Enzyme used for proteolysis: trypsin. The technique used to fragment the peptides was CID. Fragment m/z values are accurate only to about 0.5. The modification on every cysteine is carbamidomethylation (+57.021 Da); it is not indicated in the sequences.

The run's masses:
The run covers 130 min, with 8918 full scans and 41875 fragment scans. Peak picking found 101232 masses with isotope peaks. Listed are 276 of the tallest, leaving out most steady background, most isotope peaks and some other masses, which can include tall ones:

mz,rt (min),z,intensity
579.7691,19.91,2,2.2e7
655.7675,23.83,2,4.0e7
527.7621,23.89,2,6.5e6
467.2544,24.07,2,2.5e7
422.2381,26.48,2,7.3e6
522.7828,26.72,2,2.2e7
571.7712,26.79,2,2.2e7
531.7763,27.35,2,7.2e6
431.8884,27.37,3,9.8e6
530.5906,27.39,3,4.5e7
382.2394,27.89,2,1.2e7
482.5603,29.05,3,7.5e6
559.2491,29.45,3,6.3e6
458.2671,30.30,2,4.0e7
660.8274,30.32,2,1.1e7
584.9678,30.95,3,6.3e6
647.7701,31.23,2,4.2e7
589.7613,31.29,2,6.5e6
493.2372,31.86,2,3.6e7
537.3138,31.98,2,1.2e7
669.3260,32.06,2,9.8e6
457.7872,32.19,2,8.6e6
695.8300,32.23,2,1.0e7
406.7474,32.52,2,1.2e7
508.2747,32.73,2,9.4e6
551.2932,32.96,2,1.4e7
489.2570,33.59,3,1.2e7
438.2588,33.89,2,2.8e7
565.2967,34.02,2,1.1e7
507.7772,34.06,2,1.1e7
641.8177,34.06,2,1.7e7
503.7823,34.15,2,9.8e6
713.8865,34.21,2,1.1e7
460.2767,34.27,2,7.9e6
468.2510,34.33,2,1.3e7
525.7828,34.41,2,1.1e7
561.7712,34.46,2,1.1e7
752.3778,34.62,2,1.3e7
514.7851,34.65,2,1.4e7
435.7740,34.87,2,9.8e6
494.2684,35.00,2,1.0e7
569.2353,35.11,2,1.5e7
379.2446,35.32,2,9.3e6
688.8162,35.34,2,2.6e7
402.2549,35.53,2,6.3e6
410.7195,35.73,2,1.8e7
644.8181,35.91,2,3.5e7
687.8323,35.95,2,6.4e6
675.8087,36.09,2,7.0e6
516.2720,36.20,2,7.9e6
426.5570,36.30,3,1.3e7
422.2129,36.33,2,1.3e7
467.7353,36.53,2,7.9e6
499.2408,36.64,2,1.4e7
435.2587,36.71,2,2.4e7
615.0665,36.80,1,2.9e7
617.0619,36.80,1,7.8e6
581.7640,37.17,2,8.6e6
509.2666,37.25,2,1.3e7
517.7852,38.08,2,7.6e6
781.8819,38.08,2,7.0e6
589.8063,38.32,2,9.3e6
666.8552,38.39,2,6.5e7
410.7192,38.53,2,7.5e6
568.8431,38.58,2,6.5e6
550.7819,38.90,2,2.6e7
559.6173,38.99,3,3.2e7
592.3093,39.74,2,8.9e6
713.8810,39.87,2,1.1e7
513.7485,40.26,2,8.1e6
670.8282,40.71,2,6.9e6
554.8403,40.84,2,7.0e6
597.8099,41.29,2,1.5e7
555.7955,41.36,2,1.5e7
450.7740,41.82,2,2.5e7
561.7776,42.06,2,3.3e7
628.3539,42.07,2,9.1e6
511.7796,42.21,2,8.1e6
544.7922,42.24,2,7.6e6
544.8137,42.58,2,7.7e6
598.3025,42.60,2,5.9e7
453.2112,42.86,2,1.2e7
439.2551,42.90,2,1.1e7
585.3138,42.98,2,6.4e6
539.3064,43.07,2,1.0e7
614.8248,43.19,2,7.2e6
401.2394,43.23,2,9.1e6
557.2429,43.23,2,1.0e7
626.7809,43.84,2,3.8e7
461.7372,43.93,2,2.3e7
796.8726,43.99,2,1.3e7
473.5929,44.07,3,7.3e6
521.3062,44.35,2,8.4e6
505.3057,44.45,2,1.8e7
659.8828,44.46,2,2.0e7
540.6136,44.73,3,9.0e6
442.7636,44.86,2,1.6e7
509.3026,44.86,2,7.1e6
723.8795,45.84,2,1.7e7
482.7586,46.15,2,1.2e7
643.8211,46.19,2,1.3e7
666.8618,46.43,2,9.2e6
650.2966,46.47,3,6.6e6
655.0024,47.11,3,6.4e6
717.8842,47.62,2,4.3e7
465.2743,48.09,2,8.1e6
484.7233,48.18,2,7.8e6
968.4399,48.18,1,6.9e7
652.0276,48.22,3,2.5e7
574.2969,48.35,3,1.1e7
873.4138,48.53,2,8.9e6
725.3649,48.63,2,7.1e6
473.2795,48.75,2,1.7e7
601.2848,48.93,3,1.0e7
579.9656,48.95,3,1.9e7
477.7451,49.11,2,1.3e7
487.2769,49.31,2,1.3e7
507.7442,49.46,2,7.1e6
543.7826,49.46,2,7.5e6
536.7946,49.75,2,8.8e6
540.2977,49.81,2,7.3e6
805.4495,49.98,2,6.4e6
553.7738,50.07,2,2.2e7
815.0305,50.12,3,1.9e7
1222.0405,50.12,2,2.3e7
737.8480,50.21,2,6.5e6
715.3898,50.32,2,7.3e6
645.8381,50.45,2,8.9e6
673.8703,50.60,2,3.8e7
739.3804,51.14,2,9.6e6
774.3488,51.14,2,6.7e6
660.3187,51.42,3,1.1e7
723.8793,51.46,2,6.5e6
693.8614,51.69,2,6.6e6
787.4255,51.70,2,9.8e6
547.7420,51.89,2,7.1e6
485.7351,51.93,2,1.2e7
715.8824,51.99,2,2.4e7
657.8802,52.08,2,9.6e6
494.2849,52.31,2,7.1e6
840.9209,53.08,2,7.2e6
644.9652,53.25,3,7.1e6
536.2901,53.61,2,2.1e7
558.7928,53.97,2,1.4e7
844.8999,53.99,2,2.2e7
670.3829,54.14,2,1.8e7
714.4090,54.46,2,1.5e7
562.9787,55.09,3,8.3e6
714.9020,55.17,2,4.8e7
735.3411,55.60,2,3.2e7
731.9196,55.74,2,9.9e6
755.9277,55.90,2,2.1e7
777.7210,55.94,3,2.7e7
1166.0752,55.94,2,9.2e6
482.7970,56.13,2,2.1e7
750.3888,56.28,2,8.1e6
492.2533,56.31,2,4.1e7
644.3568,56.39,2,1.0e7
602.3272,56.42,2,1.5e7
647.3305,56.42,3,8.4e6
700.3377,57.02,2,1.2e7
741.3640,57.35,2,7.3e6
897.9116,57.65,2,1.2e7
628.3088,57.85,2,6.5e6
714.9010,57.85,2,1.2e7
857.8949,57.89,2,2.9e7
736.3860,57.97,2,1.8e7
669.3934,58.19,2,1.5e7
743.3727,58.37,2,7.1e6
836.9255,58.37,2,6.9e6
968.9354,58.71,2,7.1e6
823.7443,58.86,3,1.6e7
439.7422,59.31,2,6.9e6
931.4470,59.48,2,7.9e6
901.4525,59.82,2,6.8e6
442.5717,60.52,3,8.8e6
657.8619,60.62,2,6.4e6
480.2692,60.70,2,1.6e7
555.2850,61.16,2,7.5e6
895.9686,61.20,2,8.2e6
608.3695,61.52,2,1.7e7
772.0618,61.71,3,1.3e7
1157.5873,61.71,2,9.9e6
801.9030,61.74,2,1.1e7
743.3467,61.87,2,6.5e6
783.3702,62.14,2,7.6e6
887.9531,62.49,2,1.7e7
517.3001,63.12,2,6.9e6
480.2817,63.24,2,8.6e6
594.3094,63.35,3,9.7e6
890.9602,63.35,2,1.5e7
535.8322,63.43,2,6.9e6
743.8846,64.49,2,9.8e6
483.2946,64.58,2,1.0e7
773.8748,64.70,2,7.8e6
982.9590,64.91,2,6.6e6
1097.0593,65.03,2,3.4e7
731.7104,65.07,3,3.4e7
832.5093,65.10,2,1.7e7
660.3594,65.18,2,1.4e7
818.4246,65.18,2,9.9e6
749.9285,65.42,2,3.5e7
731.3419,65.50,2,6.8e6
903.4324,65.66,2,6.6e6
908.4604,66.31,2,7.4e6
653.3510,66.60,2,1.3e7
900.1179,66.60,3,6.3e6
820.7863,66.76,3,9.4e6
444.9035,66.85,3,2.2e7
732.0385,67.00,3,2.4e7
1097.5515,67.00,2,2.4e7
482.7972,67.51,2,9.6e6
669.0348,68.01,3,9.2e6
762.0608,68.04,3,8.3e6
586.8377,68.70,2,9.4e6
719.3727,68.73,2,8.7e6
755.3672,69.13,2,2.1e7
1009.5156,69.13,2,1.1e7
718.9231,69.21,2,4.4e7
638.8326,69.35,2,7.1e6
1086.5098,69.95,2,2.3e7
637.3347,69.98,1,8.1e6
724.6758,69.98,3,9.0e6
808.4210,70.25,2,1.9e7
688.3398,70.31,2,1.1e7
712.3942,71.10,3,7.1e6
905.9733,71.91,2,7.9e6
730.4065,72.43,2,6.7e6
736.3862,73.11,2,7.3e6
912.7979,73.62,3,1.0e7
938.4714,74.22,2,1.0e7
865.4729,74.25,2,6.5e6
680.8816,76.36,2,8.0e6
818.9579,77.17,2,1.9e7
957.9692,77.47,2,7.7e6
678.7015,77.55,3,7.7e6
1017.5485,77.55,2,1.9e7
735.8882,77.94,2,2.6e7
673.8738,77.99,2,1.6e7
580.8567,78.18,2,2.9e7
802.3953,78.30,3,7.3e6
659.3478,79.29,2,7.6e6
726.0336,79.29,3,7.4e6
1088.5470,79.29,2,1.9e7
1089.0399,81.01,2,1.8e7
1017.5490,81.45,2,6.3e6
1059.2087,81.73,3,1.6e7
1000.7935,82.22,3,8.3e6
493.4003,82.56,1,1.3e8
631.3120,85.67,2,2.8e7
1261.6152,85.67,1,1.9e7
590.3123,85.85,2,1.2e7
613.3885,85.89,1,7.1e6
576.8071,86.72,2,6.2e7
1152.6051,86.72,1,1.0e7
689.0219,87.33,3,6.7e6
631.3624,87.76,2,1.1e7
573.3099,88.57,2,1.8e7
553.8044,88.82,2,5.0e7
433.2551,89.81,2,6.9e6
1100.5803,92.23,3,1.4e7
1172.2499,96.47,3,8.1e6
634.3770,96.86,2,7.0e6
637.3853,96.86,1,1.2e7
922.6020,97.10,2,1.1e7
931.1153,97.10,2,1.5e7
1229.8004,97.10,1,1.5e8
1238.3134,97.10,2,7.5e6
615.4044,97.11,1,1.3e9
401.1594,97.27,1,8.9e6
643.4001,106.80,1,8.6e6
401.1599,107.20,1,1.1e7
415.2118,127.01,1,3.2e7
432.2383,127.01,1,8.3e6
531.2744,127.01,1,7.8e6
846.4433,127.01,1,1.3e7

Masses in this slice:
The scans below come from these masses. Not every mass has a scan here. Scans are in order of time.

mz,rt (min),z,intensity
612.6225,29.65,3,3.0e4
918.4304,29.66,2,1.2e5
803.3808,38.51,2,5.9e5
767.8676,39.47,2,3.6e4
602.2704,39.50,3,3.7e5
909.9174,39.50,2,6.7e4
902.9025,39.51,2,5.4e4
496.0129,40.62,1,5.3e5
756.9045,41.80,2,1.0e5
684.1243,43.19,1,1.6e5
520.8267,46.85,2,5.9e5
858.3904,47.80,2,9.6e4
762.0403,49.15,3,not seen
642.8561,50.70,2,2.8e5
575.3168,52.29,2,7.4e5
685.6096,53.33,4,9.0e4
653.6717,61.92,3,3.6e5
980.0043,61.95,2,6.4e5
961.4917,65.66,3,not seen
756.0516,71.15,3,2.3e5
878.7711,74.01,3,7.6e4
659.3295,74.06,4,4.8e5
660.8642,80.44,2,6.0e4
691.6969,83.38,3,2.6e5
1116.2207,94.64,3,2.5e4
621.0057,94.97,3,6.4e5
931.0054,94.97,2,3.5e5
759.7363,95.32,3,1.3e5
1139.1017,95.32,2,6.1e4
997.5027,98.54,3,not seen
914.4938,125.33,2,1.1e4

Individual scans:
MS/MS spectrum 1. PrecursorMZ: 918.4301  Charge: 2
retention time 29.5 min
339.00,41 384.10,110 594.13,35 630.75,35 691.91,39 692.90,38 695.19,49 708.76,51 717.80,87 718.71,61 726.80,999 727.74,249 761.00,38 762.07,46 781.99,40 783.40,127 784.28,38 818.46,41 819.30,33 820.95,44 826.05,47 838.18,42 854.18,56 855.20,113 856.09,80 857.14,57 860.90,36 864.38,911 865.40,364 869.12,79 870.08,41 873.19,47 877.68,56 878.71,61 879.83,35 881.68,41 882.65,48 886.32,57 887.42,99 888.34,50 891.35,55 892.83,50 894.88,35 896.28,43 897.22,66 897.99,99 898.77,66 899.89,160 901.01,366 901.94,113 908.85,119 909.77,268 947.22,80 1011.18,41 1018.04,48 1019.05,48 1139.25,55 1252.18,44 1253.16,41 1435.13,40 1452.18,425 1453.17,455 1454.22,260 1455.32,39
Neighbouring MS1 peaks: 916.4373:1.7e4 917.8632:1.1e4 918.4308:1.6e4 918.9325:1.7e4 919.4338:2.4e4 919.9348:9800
Marked peaks: y12^2+ (726.80) | precursor-H2O^2+ (909.77) | y13^2+ (783.40) | b4 (384.10) | y12-H2O^2+ (717.80) | y5 (695.19) | y7 (896.28) | y4 (594.13)
Peptide: QAAIPSEQDNSTQQYR
Conf.: 0.99

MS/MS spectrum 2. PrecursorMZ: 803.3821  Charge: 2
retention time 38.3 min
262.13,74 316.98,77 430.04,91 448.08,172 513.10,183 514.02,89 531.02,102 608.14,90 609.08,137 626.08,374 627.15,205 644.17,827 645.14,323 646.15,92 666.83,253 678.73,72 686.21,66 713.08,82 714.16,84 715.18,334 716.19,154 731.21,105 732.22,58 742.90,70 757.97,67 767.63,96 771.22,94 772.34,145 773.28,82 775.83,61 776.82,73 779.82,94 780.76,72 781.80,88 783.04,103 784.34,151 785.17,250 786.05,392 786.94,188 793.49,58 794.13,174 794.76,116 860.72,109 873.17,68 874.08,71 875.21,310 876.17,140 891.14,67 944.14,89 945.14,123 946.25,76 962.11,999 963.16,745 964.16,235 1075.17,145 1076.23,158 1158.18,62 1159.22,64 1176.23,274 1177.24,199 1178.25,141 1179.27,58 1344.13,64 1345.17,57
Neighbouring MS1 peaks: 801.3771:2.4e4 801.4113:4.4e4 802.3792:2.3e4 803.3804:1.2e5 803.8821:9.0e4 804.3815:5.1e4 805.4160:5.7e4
Marked peaks: y9 (962.11) | y6 or b6 (644.17) | y9 M+1 (963.16) | b6-H2O (626.08) | y7 (715.18) | y8 (875.21) | b5-H2O (513.10) | precursor-H2O^2+ (794.13) | y4 (448.08) | y7 M+1 (716.19) | y8 M+1 (876.17) | b9-NH3 or y9-NH3 (945.14) | b7 (731.21) | b5 (531.02) | b4 (430.04) | b9-H2O (944.14) | b7-NH3 (714.16) | b7-H2O (713.08) | b3 (316.98) | y2 (262.13) | b8-NH3 (874.08) | b8-H2O (873.17) | b8 (891.14) | b7 M+1 (732.22)
Peptide: NSDITISCAPVGESR
Conf.: 0.99

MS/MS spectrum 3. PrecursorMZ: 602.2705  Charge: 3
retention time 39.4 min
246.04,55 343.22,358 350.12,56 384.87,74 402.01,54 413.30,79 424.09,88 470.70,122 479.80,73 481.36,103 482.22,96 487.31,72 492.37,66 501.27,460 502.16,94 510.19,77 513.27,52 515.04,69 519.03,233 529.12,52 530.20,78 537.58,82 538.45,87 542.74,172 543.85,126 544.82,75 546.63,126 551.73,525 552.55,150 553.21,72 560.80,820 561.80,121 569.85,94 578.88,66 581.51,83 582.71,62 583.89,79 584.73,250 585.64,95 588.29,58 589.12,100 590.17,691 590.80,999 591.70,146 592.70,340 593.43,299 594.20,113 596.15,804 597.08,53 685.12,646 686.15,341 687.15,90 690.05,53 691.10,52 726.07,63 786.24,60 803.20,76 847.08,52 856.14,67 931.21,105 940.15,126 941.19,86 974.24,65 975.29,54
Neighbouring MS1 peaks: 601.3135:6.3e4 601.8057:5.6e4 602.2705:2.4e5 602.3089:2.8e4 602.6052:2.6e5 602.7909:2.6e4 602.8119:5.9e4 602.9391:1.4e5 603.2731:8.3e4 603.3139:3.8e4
Marked peaks: b10^2+ (560.80) | y6 (685.12) | b10-H2O^2+ (551.73) | b9-H2O^2+ (501.27) | y6^2+ (343.22) | y6 M+1 (686.15) | y9-H2O^2+ (470.70) | b7^2+ (424.09) | b9^2+ (510.19) | y9^2+ (479.80) | y4 (487.31) | y5 (588.29)
Peptide: MTHNSFEDGTPTWGPK
Conf.: 0.90

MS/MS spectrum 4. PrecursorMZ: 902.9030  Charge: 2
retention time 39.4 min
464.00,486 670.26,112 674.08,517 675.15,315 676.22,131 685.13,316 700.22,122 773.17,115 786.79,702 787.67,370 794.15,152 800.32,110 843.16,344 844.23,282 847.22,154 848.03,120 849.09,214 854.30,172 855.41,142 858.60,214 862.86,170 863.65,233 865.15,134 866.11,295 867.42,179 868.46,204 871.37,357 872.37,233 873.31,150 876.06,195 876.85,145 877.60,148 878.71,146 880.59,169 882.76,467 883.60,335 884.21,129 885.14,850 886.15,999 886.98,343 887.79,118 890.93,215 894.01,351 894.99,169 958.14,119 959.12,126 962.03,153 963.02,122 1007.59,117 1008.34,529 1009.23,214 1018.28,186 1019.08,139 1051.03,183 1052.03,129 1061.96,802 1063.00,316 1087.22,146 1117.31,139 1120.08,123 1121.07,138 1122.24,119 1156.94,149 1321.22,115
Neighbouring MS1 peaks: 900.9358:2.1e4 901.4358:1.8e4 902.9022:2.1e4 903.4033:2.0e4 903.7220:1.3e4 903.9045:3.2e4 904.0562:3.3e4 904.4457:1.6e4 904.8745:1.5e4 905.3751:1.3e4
Marked peaks: y14^2+ (786.79) | precursor-H2O^2+ (894.01) | y8 (843.16) | y6 (685.13) | b7 (847.22) | b8 (962.03) | y10 (1087.22) | b10 (1120.08) | b6-H2O (700.22) | y9 (958.14)
Peptide: MTHNSFEDGTPTWGPK
Conf.: 0.90

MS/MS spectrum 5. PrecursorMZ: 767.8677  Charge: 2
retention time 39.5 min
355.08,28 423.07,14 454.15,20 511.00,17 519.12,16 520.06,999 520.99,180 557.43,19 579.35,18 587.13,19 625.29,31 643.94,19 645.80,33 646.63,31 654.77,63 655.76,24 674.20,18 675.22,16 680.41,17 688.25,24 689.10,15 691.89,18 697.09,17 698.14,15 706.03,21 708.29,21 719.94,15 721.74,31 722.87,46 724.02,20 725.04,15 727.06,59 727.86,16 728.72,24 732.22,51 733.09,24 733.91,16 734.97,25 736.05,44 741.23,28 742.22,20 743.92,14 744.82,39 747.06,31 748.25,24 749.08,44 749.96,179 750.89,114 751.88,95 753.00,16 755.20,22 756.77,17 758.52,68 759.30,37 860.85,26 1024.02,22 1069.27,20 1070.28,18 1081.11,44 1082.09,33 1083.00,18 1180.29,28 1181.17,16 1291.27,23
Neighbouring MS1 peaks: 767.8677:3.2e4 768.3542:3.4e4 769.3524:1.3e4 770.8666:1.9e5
Marked peaks: y11^2+ (654.77) | y6 (732.22) | y10 (1180.29) | b3 (355.08) | y6 M+1 (733.09) | y10 M+1 (1181.17)
Peptide: ILQVGYEDEEDPK
Conf.: 0.90

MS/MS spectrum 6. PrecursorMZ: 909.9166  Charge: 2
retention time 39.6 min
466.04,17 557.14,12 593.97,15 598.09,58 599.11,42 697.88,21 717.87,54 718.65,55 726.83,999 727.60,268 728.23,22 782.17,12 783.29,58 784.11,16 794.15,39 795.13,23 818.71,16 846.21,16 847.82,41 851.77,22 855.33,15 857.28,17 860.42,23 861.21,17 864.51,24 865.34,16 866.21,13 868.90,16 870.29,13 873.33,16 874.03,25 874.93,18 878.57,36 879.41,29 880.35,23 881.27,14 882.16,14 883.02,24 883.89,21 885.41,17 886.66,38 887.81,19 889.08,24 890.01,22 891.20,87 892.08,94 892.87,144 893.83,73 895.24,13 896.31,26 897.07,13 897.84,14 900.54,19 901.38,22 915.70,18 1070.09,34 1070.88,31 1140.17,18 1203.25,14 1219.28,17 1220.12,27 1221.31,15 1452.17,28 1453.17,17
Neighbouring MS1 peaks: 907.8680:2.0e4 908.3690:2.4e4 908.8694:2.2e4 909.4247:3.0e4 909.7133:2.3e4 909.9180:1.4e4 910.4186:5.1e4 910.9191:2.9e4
Relative to scan 1, the neutral mass is about 17.03 Da lighter. Shared peaks include scan 1's y7, y12^2+ and y13^2+.
Marked peaks: y12^2+ (726.83) | y13^2+ (783.29) | y7 (896.31)
Peptide: [Gln->pyro-Glu]-QAAIPSEQDNSTQQYR
Conf.: 0.90

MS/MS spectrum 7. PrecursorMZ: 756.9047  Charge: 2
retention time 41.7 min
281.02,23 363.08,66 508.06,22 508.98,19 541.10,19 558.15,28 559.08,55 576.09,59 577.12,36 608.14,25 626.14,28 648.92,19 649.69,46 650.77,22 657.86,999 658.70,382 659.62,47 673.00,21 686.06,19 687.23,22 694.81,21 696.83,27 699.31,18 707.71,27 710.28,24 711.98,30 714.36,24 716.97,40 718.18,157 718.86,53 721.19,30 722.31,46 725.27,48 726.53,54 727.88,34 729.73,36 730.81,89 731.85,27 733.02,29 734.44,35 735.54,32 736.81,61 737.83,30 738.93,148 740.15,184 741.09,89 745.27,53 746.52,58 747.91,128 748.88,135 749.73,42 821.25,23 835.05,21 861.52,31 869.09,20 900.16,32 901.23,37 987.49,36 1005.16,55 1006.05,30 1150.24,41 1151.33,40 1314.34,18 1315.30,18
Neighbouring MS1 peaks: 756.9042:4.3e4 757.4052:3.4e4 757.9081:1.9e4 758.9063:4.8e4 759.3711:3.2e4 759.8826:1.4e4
Marked peaks: nothing assigned
Peptide: unknown

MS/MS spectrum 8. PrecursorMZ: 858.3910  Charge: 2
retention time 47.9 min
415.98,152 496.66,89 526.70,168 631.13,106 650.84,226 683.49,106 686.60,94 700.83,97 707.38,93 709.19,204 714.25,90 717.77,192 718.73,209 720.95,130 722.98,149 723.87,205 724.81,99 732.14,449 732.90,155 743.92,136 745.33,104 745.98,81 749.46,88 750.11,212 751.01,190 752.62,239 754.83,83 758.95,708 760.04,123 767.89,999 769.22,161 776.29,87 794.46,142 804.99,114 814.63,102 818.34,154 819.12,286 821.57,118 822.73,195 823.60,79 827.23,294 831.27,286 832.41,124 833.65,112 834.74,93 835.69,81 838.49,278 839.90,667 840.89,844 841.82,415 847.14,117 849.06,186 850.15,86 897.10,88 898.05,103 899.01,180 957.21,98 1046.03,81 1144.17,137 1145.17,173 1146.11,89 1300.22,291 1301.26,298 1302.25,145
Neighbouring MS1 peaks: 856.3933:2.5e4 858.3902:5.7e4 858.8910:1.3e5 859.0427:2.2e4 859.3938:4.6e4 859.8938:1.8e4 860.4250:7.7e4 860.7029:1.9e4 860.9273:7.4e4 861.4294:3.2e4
Marked peaks: b15^2+ or y15-H2O^2+ (767.89) | b7 (732.14) | b8 (819.12) | y3 (415.98) | b11 (1144.17) | b6 (631.13) | b7-H2O (714.25) | y8 (897.10)
Peptide: YMHGAATSPEVGVYAY
Conf.: 0.35
Close rivals: something else, probability 0.65

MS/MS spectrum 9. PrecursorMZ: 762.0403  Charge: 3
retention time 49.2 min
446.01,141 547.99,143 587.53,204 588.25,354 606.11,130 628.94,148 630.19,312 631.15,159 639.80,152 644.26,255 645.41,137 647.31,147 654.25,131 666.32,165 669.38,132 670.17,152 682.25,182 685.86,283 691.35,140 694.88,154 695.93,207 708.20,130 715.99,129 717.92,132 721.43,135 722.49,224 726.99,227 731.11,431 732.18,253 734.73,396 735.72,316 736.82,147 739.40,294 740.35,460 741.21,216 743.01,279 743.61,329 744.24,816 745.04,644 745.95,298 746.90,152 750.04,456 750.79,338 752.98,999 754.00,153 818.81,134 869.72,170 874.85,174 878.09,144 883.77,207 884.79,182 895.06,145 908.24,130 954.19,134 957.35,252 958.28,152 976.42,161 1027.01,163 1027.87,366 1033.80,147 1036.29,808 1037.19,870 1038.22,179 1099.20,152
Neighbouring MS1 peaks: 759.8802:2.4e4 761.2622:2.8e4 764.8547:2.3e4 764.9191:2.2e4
Marked peaks: y19^2+ (1036.29) | y7 (731.11) | y6 (630.19) | y7 M+1 (732.18) | y17^2+ (957.35) | y6 M+1 (631.15) | y12^2+ (670.17)
Peptide: VLGTFGYHAPEYAM[Oxidation]TGQLNAK
Conf.: 0.45
Close rivals: something else, probability 0.55

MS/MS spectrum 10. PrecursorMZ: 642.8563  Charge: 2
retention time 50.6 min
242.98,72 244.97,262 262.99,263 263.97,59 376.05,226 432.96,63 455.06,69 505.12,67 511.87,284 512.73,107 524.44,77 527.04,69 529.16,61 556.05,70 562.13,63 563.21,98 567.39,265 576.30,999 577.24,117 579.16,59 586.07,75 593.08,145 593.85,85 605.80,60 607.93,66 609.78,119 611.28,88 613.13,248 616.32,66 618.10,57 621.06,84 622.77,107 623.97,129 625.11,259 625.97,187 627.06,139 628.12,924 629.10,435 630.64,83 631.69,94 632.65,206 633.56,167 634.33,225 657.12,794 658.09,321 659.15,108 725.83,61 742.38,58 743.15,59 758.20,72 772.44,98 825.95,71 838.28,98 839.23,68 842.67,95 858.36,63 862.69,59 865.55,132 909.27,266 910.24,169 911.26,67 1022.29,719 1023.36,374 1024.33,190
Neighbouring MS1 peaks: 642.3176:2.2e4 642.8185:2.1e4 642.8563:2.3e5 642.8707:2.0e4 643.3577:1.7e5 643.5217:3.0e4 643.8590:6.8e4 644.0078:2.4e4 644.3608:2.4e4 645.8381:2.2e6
Marked peaks: nothing assigned
Peptide: no confident match

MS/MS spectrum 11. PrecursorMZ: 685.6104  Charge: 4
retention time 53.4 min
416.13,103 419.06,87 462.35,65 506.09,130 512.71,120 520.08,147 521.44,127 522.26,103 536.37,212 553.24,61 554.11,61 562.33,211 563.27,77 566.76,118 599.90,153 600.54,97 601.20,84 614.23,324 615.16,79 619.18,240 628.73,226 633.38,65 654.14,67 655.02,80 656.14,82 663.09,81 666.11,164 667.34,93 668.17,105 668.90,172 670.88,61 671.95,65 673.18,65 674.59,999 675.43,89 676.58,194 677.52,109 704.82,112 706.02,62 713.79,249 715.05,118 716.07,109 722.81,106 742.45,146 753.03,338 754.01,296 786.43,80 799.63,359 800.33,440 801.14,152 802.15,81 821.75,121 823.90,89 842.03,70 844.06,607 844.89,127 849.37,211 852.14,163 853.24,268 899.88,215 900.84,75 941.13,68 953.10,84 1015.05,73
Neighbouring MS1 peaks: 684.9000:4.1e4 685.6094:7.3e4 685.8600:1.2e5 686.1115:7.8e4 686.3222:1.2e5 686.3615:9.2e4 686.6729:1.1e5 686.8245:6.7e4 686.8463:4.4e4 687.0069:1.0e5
Marked peaks: y15^2+ (800.33) | y17^2+ (899.88) | y16^2+ or b16^2+ (849.37) | y14^2+ or y7-H2O (742.45) | b14^2+ (715.05)
Peptide: TGDEKPITVTVDDGIRPNANLSDLAK
Conf.: 0.50
Close rivals: something else, probability 0.50

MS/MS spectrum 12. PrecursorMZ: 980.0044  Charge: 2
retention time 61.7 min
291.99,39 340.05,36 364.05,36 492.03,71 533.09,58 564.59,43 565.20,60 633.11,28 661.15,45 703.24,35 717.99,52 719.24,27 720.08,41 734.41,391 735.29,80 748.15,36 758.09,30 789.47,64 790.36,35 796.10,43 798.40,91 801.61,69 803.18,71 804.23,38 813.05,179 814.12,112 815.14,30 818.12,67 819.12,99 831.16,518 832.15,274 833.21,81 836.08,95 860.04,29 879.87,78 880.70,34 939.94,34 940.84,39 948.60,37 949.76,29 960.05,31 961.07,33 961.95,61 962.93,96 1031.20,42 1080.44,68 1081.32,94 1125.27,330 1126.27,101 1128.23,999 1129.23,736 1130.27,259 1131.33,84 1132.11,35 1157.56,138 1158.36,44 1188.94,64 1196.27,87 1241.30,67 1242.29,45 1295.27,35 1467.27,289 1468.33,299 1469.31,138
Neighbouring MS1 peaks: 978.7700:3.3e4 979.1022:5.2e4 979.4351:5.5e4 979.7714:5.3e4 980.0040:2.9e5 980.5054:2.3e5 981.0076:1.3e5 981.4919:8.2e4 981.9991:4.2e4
Marked peaks: y10 (1128.23) | y10 M+1 (1129.23) | b7 (831.16) | y13^2+ (734.41) | y13 M+1 (1468.33) | y13 (1467.27) | b7 M+1 (832.15) | b7-H2O (813.05) | y14^2+ (798.40) | y15^2+ (879.87) | b4 (492.03) | a7 (803.18) | y11 (1241.30) | y5 (533.09) | b6 (717.99) | y11 M+1 (1242.29) | y6 (661.15) | y10^2+ (564.59) | y9 (1031.20) | b3 (364.05)
Peptide: SLYQPELPPCLQGTTVR
Conf.: 0.99

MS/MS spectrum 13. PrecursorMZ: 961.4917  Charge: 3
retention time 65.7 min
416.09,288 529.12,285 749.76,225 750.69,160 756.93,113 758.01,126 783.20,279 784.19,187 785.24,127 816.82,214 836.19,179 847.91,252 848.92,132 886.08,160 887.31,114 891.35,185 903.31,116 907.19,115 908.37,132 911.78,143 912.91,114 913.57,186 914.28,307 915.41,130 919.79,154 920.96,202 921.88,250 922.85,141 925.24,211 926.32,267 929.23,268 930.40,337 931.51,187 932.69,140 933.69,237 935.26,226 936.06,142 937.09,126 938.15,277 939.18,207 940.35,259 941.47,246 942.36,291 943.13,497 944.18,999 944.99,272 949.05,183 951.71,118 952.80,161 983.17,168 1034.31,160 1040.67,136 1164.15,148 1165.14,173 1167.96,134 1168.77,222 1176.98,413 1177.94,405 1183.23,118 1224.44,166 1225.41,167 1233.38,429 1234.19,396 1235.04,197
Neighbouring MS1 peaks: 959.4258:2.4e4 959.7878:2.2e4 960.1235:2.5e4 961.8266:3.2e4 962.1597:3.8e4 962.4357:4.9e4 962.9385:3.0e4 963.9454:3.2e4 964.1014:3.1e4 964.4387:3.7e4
Marked peaks: nothing assigned
Peptide: unknown

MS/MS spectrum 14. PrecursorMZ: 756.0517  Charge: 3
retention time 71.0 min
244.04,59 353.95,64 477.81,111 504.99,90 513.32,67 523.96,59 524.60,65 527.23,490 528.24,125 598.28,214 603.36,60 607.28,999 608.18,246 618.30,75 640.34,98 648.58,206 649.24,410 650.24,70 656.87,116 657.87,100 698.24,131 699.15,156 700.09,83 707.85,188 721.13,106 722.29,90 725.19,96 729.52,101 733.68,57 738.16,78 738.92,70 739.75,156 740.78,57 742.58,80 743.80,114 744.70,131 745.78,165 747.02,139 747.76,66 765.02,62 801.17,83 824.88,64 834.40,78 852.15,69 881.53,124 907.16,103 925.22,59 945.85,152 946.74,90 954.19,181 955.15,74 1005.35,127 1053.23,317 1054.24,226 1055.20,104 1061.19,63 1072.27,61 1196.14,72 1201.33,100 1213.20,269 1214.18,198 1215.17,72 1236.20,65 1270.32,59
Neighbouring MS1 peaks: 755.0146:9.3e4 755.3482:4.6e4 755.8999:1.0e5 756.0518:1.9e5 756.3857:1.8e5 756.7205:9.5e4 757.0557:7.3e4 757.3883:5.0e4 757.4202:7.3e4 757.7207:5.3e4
Marked peaks: y10^2+ (607.28) | b10^2+ (527.23) | b10 (1053.23) | y10 (1213.20) | b10 M+1 (1054.24) | y10-H2O^2+ or b6 (598.28) | y10 M+1 (1214.18) | b13^2+ (707.85) | b9 (954.19) | b17^2+ (945.85) | b16^2+ (881.53) | y11^2+ (656.87) | b9^2+ (477.81) | y12^2+ (721.13) | y4 (504.99) | b9 M+1 (955.15) | y7 (852.15) | b4 (353.95) | b15^2+ (824.88) | y6 (765.02)
Peptide: KGPAPFNLEVPTYSFLEDNK
Conf.: 0.99

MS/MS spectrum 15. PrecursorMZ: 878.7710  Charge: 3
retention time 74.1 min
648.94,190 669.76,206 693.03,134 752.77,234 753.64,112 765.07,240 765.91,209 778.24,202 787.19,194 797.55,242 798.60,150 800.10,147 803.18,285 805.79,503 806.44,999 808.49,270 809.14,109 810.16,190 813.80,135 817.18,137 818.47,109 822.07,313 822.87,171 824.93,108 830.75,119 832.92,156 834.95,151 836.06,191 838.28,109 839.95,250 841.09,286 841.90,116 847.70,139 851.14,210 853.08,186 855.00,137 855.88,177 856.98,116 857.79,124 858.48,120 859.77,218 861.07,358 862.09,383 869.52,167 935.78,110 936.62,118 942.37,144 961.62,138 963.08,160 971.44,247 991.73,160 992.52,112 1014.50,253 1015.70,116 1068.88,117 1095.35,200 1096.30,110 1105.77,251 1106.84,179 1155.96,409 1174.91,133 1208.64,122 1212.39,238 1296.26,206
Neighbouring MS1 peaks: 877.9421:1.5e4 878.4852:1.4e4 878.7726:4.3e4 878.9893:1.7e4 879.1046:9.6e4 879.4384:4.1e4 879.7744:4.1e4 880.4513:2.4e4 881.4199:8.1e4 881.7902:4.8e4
Marked peaks: y20^2+ (1155.96) | y22^3+ (822.07) | y7 (808.49) | y8 (971.44) | y13^2+ (752.77) | y16^2+ (935.78)
Peptide: LGGPVDILHLDAHPDIYDAFEGNR
Conf.: 0.90

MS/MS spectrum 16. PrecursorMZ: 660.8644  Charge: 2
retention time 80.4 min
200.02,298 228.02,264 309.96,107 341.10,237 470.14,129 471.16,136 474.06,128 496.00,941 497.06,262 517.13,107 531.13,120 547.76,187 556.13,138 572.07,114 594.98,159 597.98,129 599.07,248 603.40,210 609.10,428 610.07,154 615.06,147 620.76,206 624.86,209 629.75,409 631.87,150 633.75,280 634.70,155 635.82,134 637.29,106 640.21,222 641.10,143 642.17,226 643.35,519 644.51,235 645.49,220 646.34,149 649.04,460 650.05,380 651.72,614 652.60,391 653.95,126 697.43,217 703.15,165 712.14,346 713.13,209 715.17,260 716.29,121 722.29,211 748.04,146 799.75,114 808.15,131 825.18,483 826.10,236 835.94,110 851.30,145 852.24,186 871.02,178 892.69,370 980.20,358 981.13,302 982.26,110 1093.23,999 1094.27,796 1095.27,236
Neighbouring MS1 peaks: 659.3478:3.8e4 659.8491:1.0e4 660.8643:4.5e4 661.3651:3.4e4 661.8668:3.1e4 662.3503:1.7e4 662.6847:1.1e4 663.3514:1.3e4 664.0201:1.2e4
Marked peaks: y8 (1093.23) | y3 (496.00) | y8 M+1 (1094.27) | precursor-H2O^2+ (651.72) | b7 (825.18) | y4 (609.10) | y7 (980.20) | b6 (712.14) | a2 (200.02) | b2 (228.02) | y3 M+1 (497.06) | b5 (599.07) | b3 (341.10) | b7 M+1 (826.10) | y5 (722.29) | b6 M+1 (713.13) | y4 M+1 (610.07) | y6 (851.30) | b7-NH3 (808.15) | b4 (470.14) | y2 (309.96)
Peptide: NILEEIIWYK
Conf.: 0.99

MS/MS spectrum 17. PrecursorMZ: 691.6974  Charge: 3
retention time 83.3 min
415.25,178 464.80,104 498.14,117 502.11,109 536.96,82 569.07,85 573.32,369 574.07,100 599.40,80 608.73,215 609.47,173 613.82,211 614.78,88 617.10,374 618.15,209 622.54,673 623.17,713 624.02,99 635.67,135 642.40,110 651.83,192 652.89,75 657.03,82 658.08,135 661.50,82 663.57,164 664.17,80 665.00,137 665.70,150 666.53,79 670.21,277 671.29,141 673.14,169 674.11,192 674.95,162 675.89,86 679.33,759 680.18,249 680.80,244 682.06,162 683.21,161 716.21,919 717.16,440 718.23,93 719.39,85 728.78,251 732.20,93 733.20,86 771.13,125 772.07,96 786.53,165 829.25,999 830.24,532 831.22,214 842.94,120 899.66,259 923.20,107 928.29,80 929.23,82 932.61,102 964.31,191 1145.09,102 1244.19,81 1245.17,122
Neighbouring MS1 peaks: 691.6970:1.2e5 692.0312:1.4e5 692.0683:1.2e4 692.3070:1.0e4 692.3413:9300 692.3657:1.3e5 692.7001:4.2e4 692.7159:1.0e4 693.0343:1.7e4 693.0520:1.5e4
Marked peaks: y7 (829.25) | y6 (716.21) | b12^2+ (679.33) | y11^2+ (623.17) | b11^2+ (622.54) | y7 M+1 (830.24) | y6 M+1 (717.16) | y5 (617.10) | b10^2+ (573.32) | b16^2+ (899.66) | b13^2+ (728.78) | y12^2+ (651.83) | b14^2+ (786.53) | b5 (658.08) | b6 (771.13) | b15^2+ (842.94) | y4 (502.11) | y8^2+ (464.80) | b11 (1244.19) | y8 (928.29) | y5-H2O (599.40)
Peptide: LDDKWIGDSDVIVDLLEK
Conf.: 0.99

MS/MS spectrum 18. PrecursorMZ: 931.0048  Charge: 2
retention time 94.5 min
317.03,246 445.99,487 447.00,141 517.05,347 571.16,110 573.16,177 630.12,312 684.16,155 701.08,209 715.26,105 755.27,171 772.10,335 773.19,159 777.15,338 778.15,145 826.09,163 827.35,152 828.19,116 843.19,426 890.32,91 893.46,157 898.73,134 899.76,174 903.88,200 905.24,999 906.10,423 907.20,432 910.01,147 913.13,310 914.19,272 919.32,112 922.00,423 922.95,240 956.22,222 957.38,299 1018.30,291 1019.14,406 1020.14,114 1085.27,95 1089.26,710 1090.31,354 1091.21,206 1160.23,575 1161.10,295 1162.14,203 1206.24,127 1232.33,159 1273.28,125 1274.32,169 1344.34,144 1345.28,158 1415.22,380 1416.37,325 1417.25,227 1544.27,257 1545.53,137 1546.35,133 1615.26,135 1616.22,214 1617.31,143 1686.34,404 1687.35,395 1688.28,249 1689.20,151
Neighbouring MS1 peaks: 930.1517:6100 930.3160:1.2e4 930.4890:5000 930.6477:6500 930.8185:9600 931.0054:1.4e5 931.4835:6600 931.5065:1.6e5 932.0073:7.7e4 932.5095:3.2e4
Marked peaks: y8 (905.24) | y10 (1089.26) | y11 (1160.23) | y4 (445.99) | b8 (843.19) | y8 M+1 (906.10) | precursor-H2O^2+ (922.00) | y10 M+1 (1090.31) | y5 (517.05) | y7 (777.15) | b7 (772.10) | y6 (630.12) | y11 M+1 (1161.10) | y9 (1018.30) | y3 (317.03) | b9 (956.22) | b6 (701.08) | b7-NH3 (755.27) | b7 M+1 (773.19) | b6-NH3 (684.16) | y7 M+1 (778.15) | b5-NH3 (571.16)
Peptide: QAQFLLAAIQM[Oxidation]IAEAAR
Conf.: 0.99

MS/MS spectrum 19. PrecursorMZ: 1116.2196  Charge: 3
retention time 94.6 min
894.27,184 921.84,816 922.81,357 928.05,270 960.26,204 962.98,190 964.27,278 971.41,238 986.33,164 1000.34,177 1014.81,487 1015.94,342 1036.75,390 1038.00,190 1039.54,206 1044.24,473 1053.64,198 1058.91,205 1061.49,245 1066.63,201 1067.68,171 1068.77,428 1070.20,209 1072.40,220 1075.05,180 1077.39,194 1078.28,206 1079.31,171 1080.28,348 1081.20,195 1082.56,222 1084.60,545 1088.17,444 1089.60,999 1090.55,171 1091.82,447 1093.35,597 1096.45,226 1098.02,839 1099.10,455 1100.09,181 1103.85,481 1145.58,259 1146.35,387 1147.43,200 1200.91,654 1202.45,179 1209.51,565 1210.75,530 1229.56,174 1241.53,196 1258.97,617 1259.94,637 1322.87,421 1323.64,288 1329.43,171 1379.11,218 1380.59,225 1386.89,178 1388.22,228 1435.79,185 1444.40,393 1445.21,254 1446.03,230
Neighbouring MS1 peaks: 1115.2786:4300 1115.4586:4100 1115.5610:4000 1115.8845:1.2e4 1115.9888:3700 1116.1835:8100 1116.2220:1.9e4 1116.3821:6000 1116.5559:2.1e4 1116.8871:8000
Marked peaks: y16^2+ (921.84) | y22^2+ (1258.97) | y21^2+ (1209.51) | y25^2+ (1444.40) | y20^2+ (1145.58)
Peptide: DTNQNQQVQNFGEPFFLVIHEGETLAEIK at M+1
Conf.: 0.90

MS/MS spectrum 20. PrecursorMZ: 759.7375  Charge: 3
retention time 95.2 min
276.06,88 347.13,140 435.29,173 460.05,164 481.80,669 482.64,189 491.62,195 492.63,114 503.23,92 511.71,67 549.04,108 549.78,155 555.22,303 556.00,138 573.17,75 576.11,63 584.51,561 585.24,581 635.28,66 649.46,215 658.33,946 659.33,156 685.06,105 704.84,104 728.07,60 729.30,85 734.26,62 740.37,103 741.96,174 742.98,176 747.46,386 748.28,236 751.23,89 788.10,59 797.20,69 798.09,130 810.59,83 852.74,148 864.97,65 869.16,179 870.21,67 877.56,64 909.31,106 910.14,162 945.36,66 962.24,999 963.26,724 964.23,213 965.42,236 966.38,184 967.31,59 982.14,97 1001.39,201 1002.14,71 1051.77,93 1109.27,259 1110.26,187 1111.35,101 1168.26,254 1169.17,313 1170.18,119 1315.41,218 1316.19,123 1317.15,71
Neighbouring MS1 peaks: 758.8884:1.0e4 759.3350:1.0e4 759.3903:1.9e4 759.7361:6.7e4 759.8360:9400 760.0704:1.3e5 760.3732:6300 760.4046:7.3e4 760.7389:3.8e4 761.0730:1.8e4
Marked peaks: y8 (962.24) | b11^2+ (658.33) | y8 M+1 (963.26) | y8^2+ (481.80) | b10^2+ (585.24) | y9^2+ (555.22) | y9 (1109.27) | b10 (1168.26) | b11 (1315.41) | b17^2+ (1001.39) | y9 M+1 (1110.26) | b7 (869.16) | y4 (460.05) | b14^2+ (852.74) | b6 (798.09) | b9^2+ (549.04) | b15^2+ (909.31) | b5 (685.06) | y12^2+ (704.84) | y13^2+ (740.37) | b18^2+ (1051.77) | y2 (276.06) | y5 (573.17) | y14^2+ (797.20) | b7 M+1 (870.21)
Peptide: QIEQWLALDAFPYELIATR
Conf.: 0.99

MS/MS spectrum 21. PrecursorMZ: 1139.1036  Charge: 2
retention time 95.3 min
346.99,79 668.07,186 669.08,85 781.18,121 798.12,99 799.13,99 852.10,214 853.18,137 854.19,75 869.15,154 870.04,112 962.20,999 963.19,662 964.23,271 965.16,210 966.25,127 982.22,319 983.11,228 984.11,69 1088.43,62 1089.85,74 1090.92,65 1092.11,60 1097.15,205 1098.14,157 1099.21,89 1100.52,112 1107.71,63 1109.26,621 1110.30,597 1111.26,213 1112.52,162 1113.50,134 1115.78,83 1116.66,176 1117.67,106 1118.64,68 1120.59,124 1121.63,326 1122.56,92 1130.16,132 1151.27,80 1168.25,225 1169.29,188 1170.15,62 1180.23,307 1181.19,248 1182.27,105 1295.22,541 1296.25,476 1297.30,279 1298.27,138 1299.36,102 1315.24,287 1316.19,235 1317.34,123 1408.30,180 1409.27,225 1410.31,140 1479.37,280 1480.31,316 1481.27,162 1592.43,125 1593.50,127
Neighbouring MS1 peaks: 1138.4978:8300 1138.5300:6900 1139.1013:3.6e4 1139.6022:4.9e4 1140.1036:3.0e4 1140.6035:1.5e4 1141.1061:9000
Same neutral mass as scan 20, in a different charge state and at about the same time. Shared peaks include scan 20's b6, b7, b10, b11, y8 and y9.
Marked peaks: y8 (962.20) | y8 M+1 (963.19) | y9 (1109.26) | y11 (1295.22) | y11 M+1 (1296.25) | b8 (982.22) | y13 M+1 (1480.31) | y10 (1180.23) | b11 (1315.24) | y13 (1479.37) | y10 M+1 (1181.19) | b11 M+1 (1316.19) | b8 M+1 (983.11) | b10 (1168.25) | b7-NH3 (852.10) | b9 (1097.15) | b10 M+1 (1169.29) | b5-NH3 (668.07) | y12 (1408.30) | b9 M+1 (1098.14) | b7 (869.15) | b7-NH3 M+1 (853.18) | y14 M+1 (1593.50) | y14 (1592.43) | b6 (798.12) | b5-NH3 M+1 (669.08) | b10-NH3 (1151.27) | y3 (346.99)
Peptide: QIEQWLALDAFPYELIATR
Conf.: 0.85
Close rivals: something else, probability 0.15

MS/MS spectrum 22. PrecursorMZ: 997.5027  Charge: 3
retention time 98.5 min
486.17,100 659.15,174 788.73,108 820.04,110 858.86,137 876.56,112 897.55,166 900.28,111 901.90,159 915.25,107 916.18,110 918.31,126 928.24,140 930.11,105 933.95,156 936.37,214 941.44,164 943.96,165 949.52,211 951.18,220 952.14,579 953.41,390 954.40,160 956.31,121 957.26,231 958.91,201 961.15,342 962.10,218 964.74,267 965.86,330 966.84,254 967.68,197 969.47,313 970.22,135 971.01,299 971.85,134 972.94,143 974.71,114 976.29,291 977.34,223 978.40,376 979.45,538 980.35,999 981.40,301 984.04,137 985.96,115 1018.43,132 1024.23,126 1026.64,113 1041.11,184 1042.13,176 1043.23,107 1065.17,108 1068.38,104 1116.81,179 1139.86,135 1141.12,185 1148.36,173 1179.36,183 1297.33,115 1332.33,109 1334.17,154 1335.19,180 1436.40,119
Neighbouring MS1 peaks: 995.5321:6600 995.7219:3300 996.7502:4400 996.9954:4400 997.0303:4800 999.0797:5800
Marked peaks: nothing assigned
Peptide: not identified

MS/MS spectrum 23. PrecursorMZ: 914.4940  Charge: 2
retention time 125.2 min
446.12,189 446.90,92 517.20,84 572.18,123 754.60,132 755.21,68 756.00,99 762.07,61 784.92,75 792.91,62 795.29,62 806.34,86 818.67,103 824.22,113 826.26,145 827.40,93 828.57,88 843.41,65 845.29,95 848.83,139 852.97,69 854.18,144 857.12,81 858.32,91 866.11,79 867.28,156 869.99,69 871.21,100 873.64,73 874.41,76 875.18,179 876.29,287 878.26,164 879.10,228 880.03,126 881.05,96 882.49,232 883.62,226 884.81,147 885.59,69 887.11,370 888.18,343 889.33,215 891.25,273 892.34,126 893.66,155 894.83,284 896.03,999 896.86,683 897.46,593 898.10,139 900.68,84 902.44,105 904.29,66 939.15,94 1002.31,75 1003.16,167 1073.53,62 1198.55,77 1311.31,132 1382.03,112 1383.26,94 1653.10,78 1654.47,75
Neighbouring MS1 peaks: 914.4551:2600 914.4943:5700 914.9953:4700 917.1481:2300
Marked peaks: y4 (446.12) | b8 (826.26) | b8 M+1 (827.40) | y5 (517.20) | b11 (1198.55) | y9 (1002.31) | b7 (755.21) | y10 (1073.53)
Peptide: [Gln->pyro-Glu]-QAQFLLAAIQMIAEAAR
Conf.: 0.90

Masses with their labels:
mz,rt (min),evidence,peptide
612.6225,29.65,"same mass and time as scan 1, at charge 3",QAAIPSEQDNSTQQYR
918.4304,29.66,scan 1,QAAIPSEQDNSTQQYR
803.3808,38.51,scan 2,NSDITISCAPVGESR
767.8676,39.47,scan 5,ILQVGYEDEEDPK
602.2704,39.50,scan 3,MTHNSFEDGTPTWGPK
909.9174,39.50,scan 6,[Gln->pyro-Glu]-QAAIPSEQDNSTQQYR
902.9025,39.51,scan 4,MTHNSFEDGTPTWGPK
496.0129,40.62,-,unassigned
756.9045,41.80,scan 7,unassigned
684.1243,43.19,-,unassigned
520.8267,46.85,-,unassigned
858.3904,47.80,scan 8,YMHGAATSPEVGVYAY (only a guess)
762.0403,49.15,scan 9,VLGTFGYHAPEYAM[Oxidation]TGQLNAK (only a guess)
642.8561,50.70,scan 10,unassigned
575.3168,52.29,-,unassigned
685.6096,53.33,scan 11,TGDEKPITVTVDDGIRPNANLSDLAK (uncertain)
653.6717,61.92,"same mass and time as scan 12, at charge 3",SLYQPELPPCLQGTTVR
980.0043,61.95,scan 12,SLYQPELPPCLQGTTVR
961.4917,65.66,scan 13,unassigned
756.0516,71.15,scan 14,KGPAPFNLEVPTYSFLEDNK
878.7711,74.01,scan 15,LGGPVDILHLDAHPDIYDAFEGNR
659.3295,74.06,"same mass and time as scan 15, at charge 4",LGGPVDILHLDAHPDIYDAFEGNR
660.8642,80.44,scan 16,NILEEIIWYK
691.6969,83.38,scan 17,LDDKWIGDSDVIVDLLEK
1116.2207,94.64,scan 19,DTNQNQQVQNFGEPFFLVIHEGETLAEIK at M+1
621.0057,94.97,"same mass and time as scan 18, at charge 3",QAQFLLAAIQM[Oxidation]IAEAAR
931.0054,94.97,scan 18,QAQFLLAAIQM[Oxidation]IAEAAR
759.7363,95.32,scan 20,QIEQWLALDAFPYELIATR
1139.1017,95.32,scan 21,QIEQWLALDAFPYELIATR
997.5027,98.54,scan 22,unassigned
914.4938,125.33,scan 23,[Gln->pyro-Glu]-QAQFLLAAIQMIAEAAR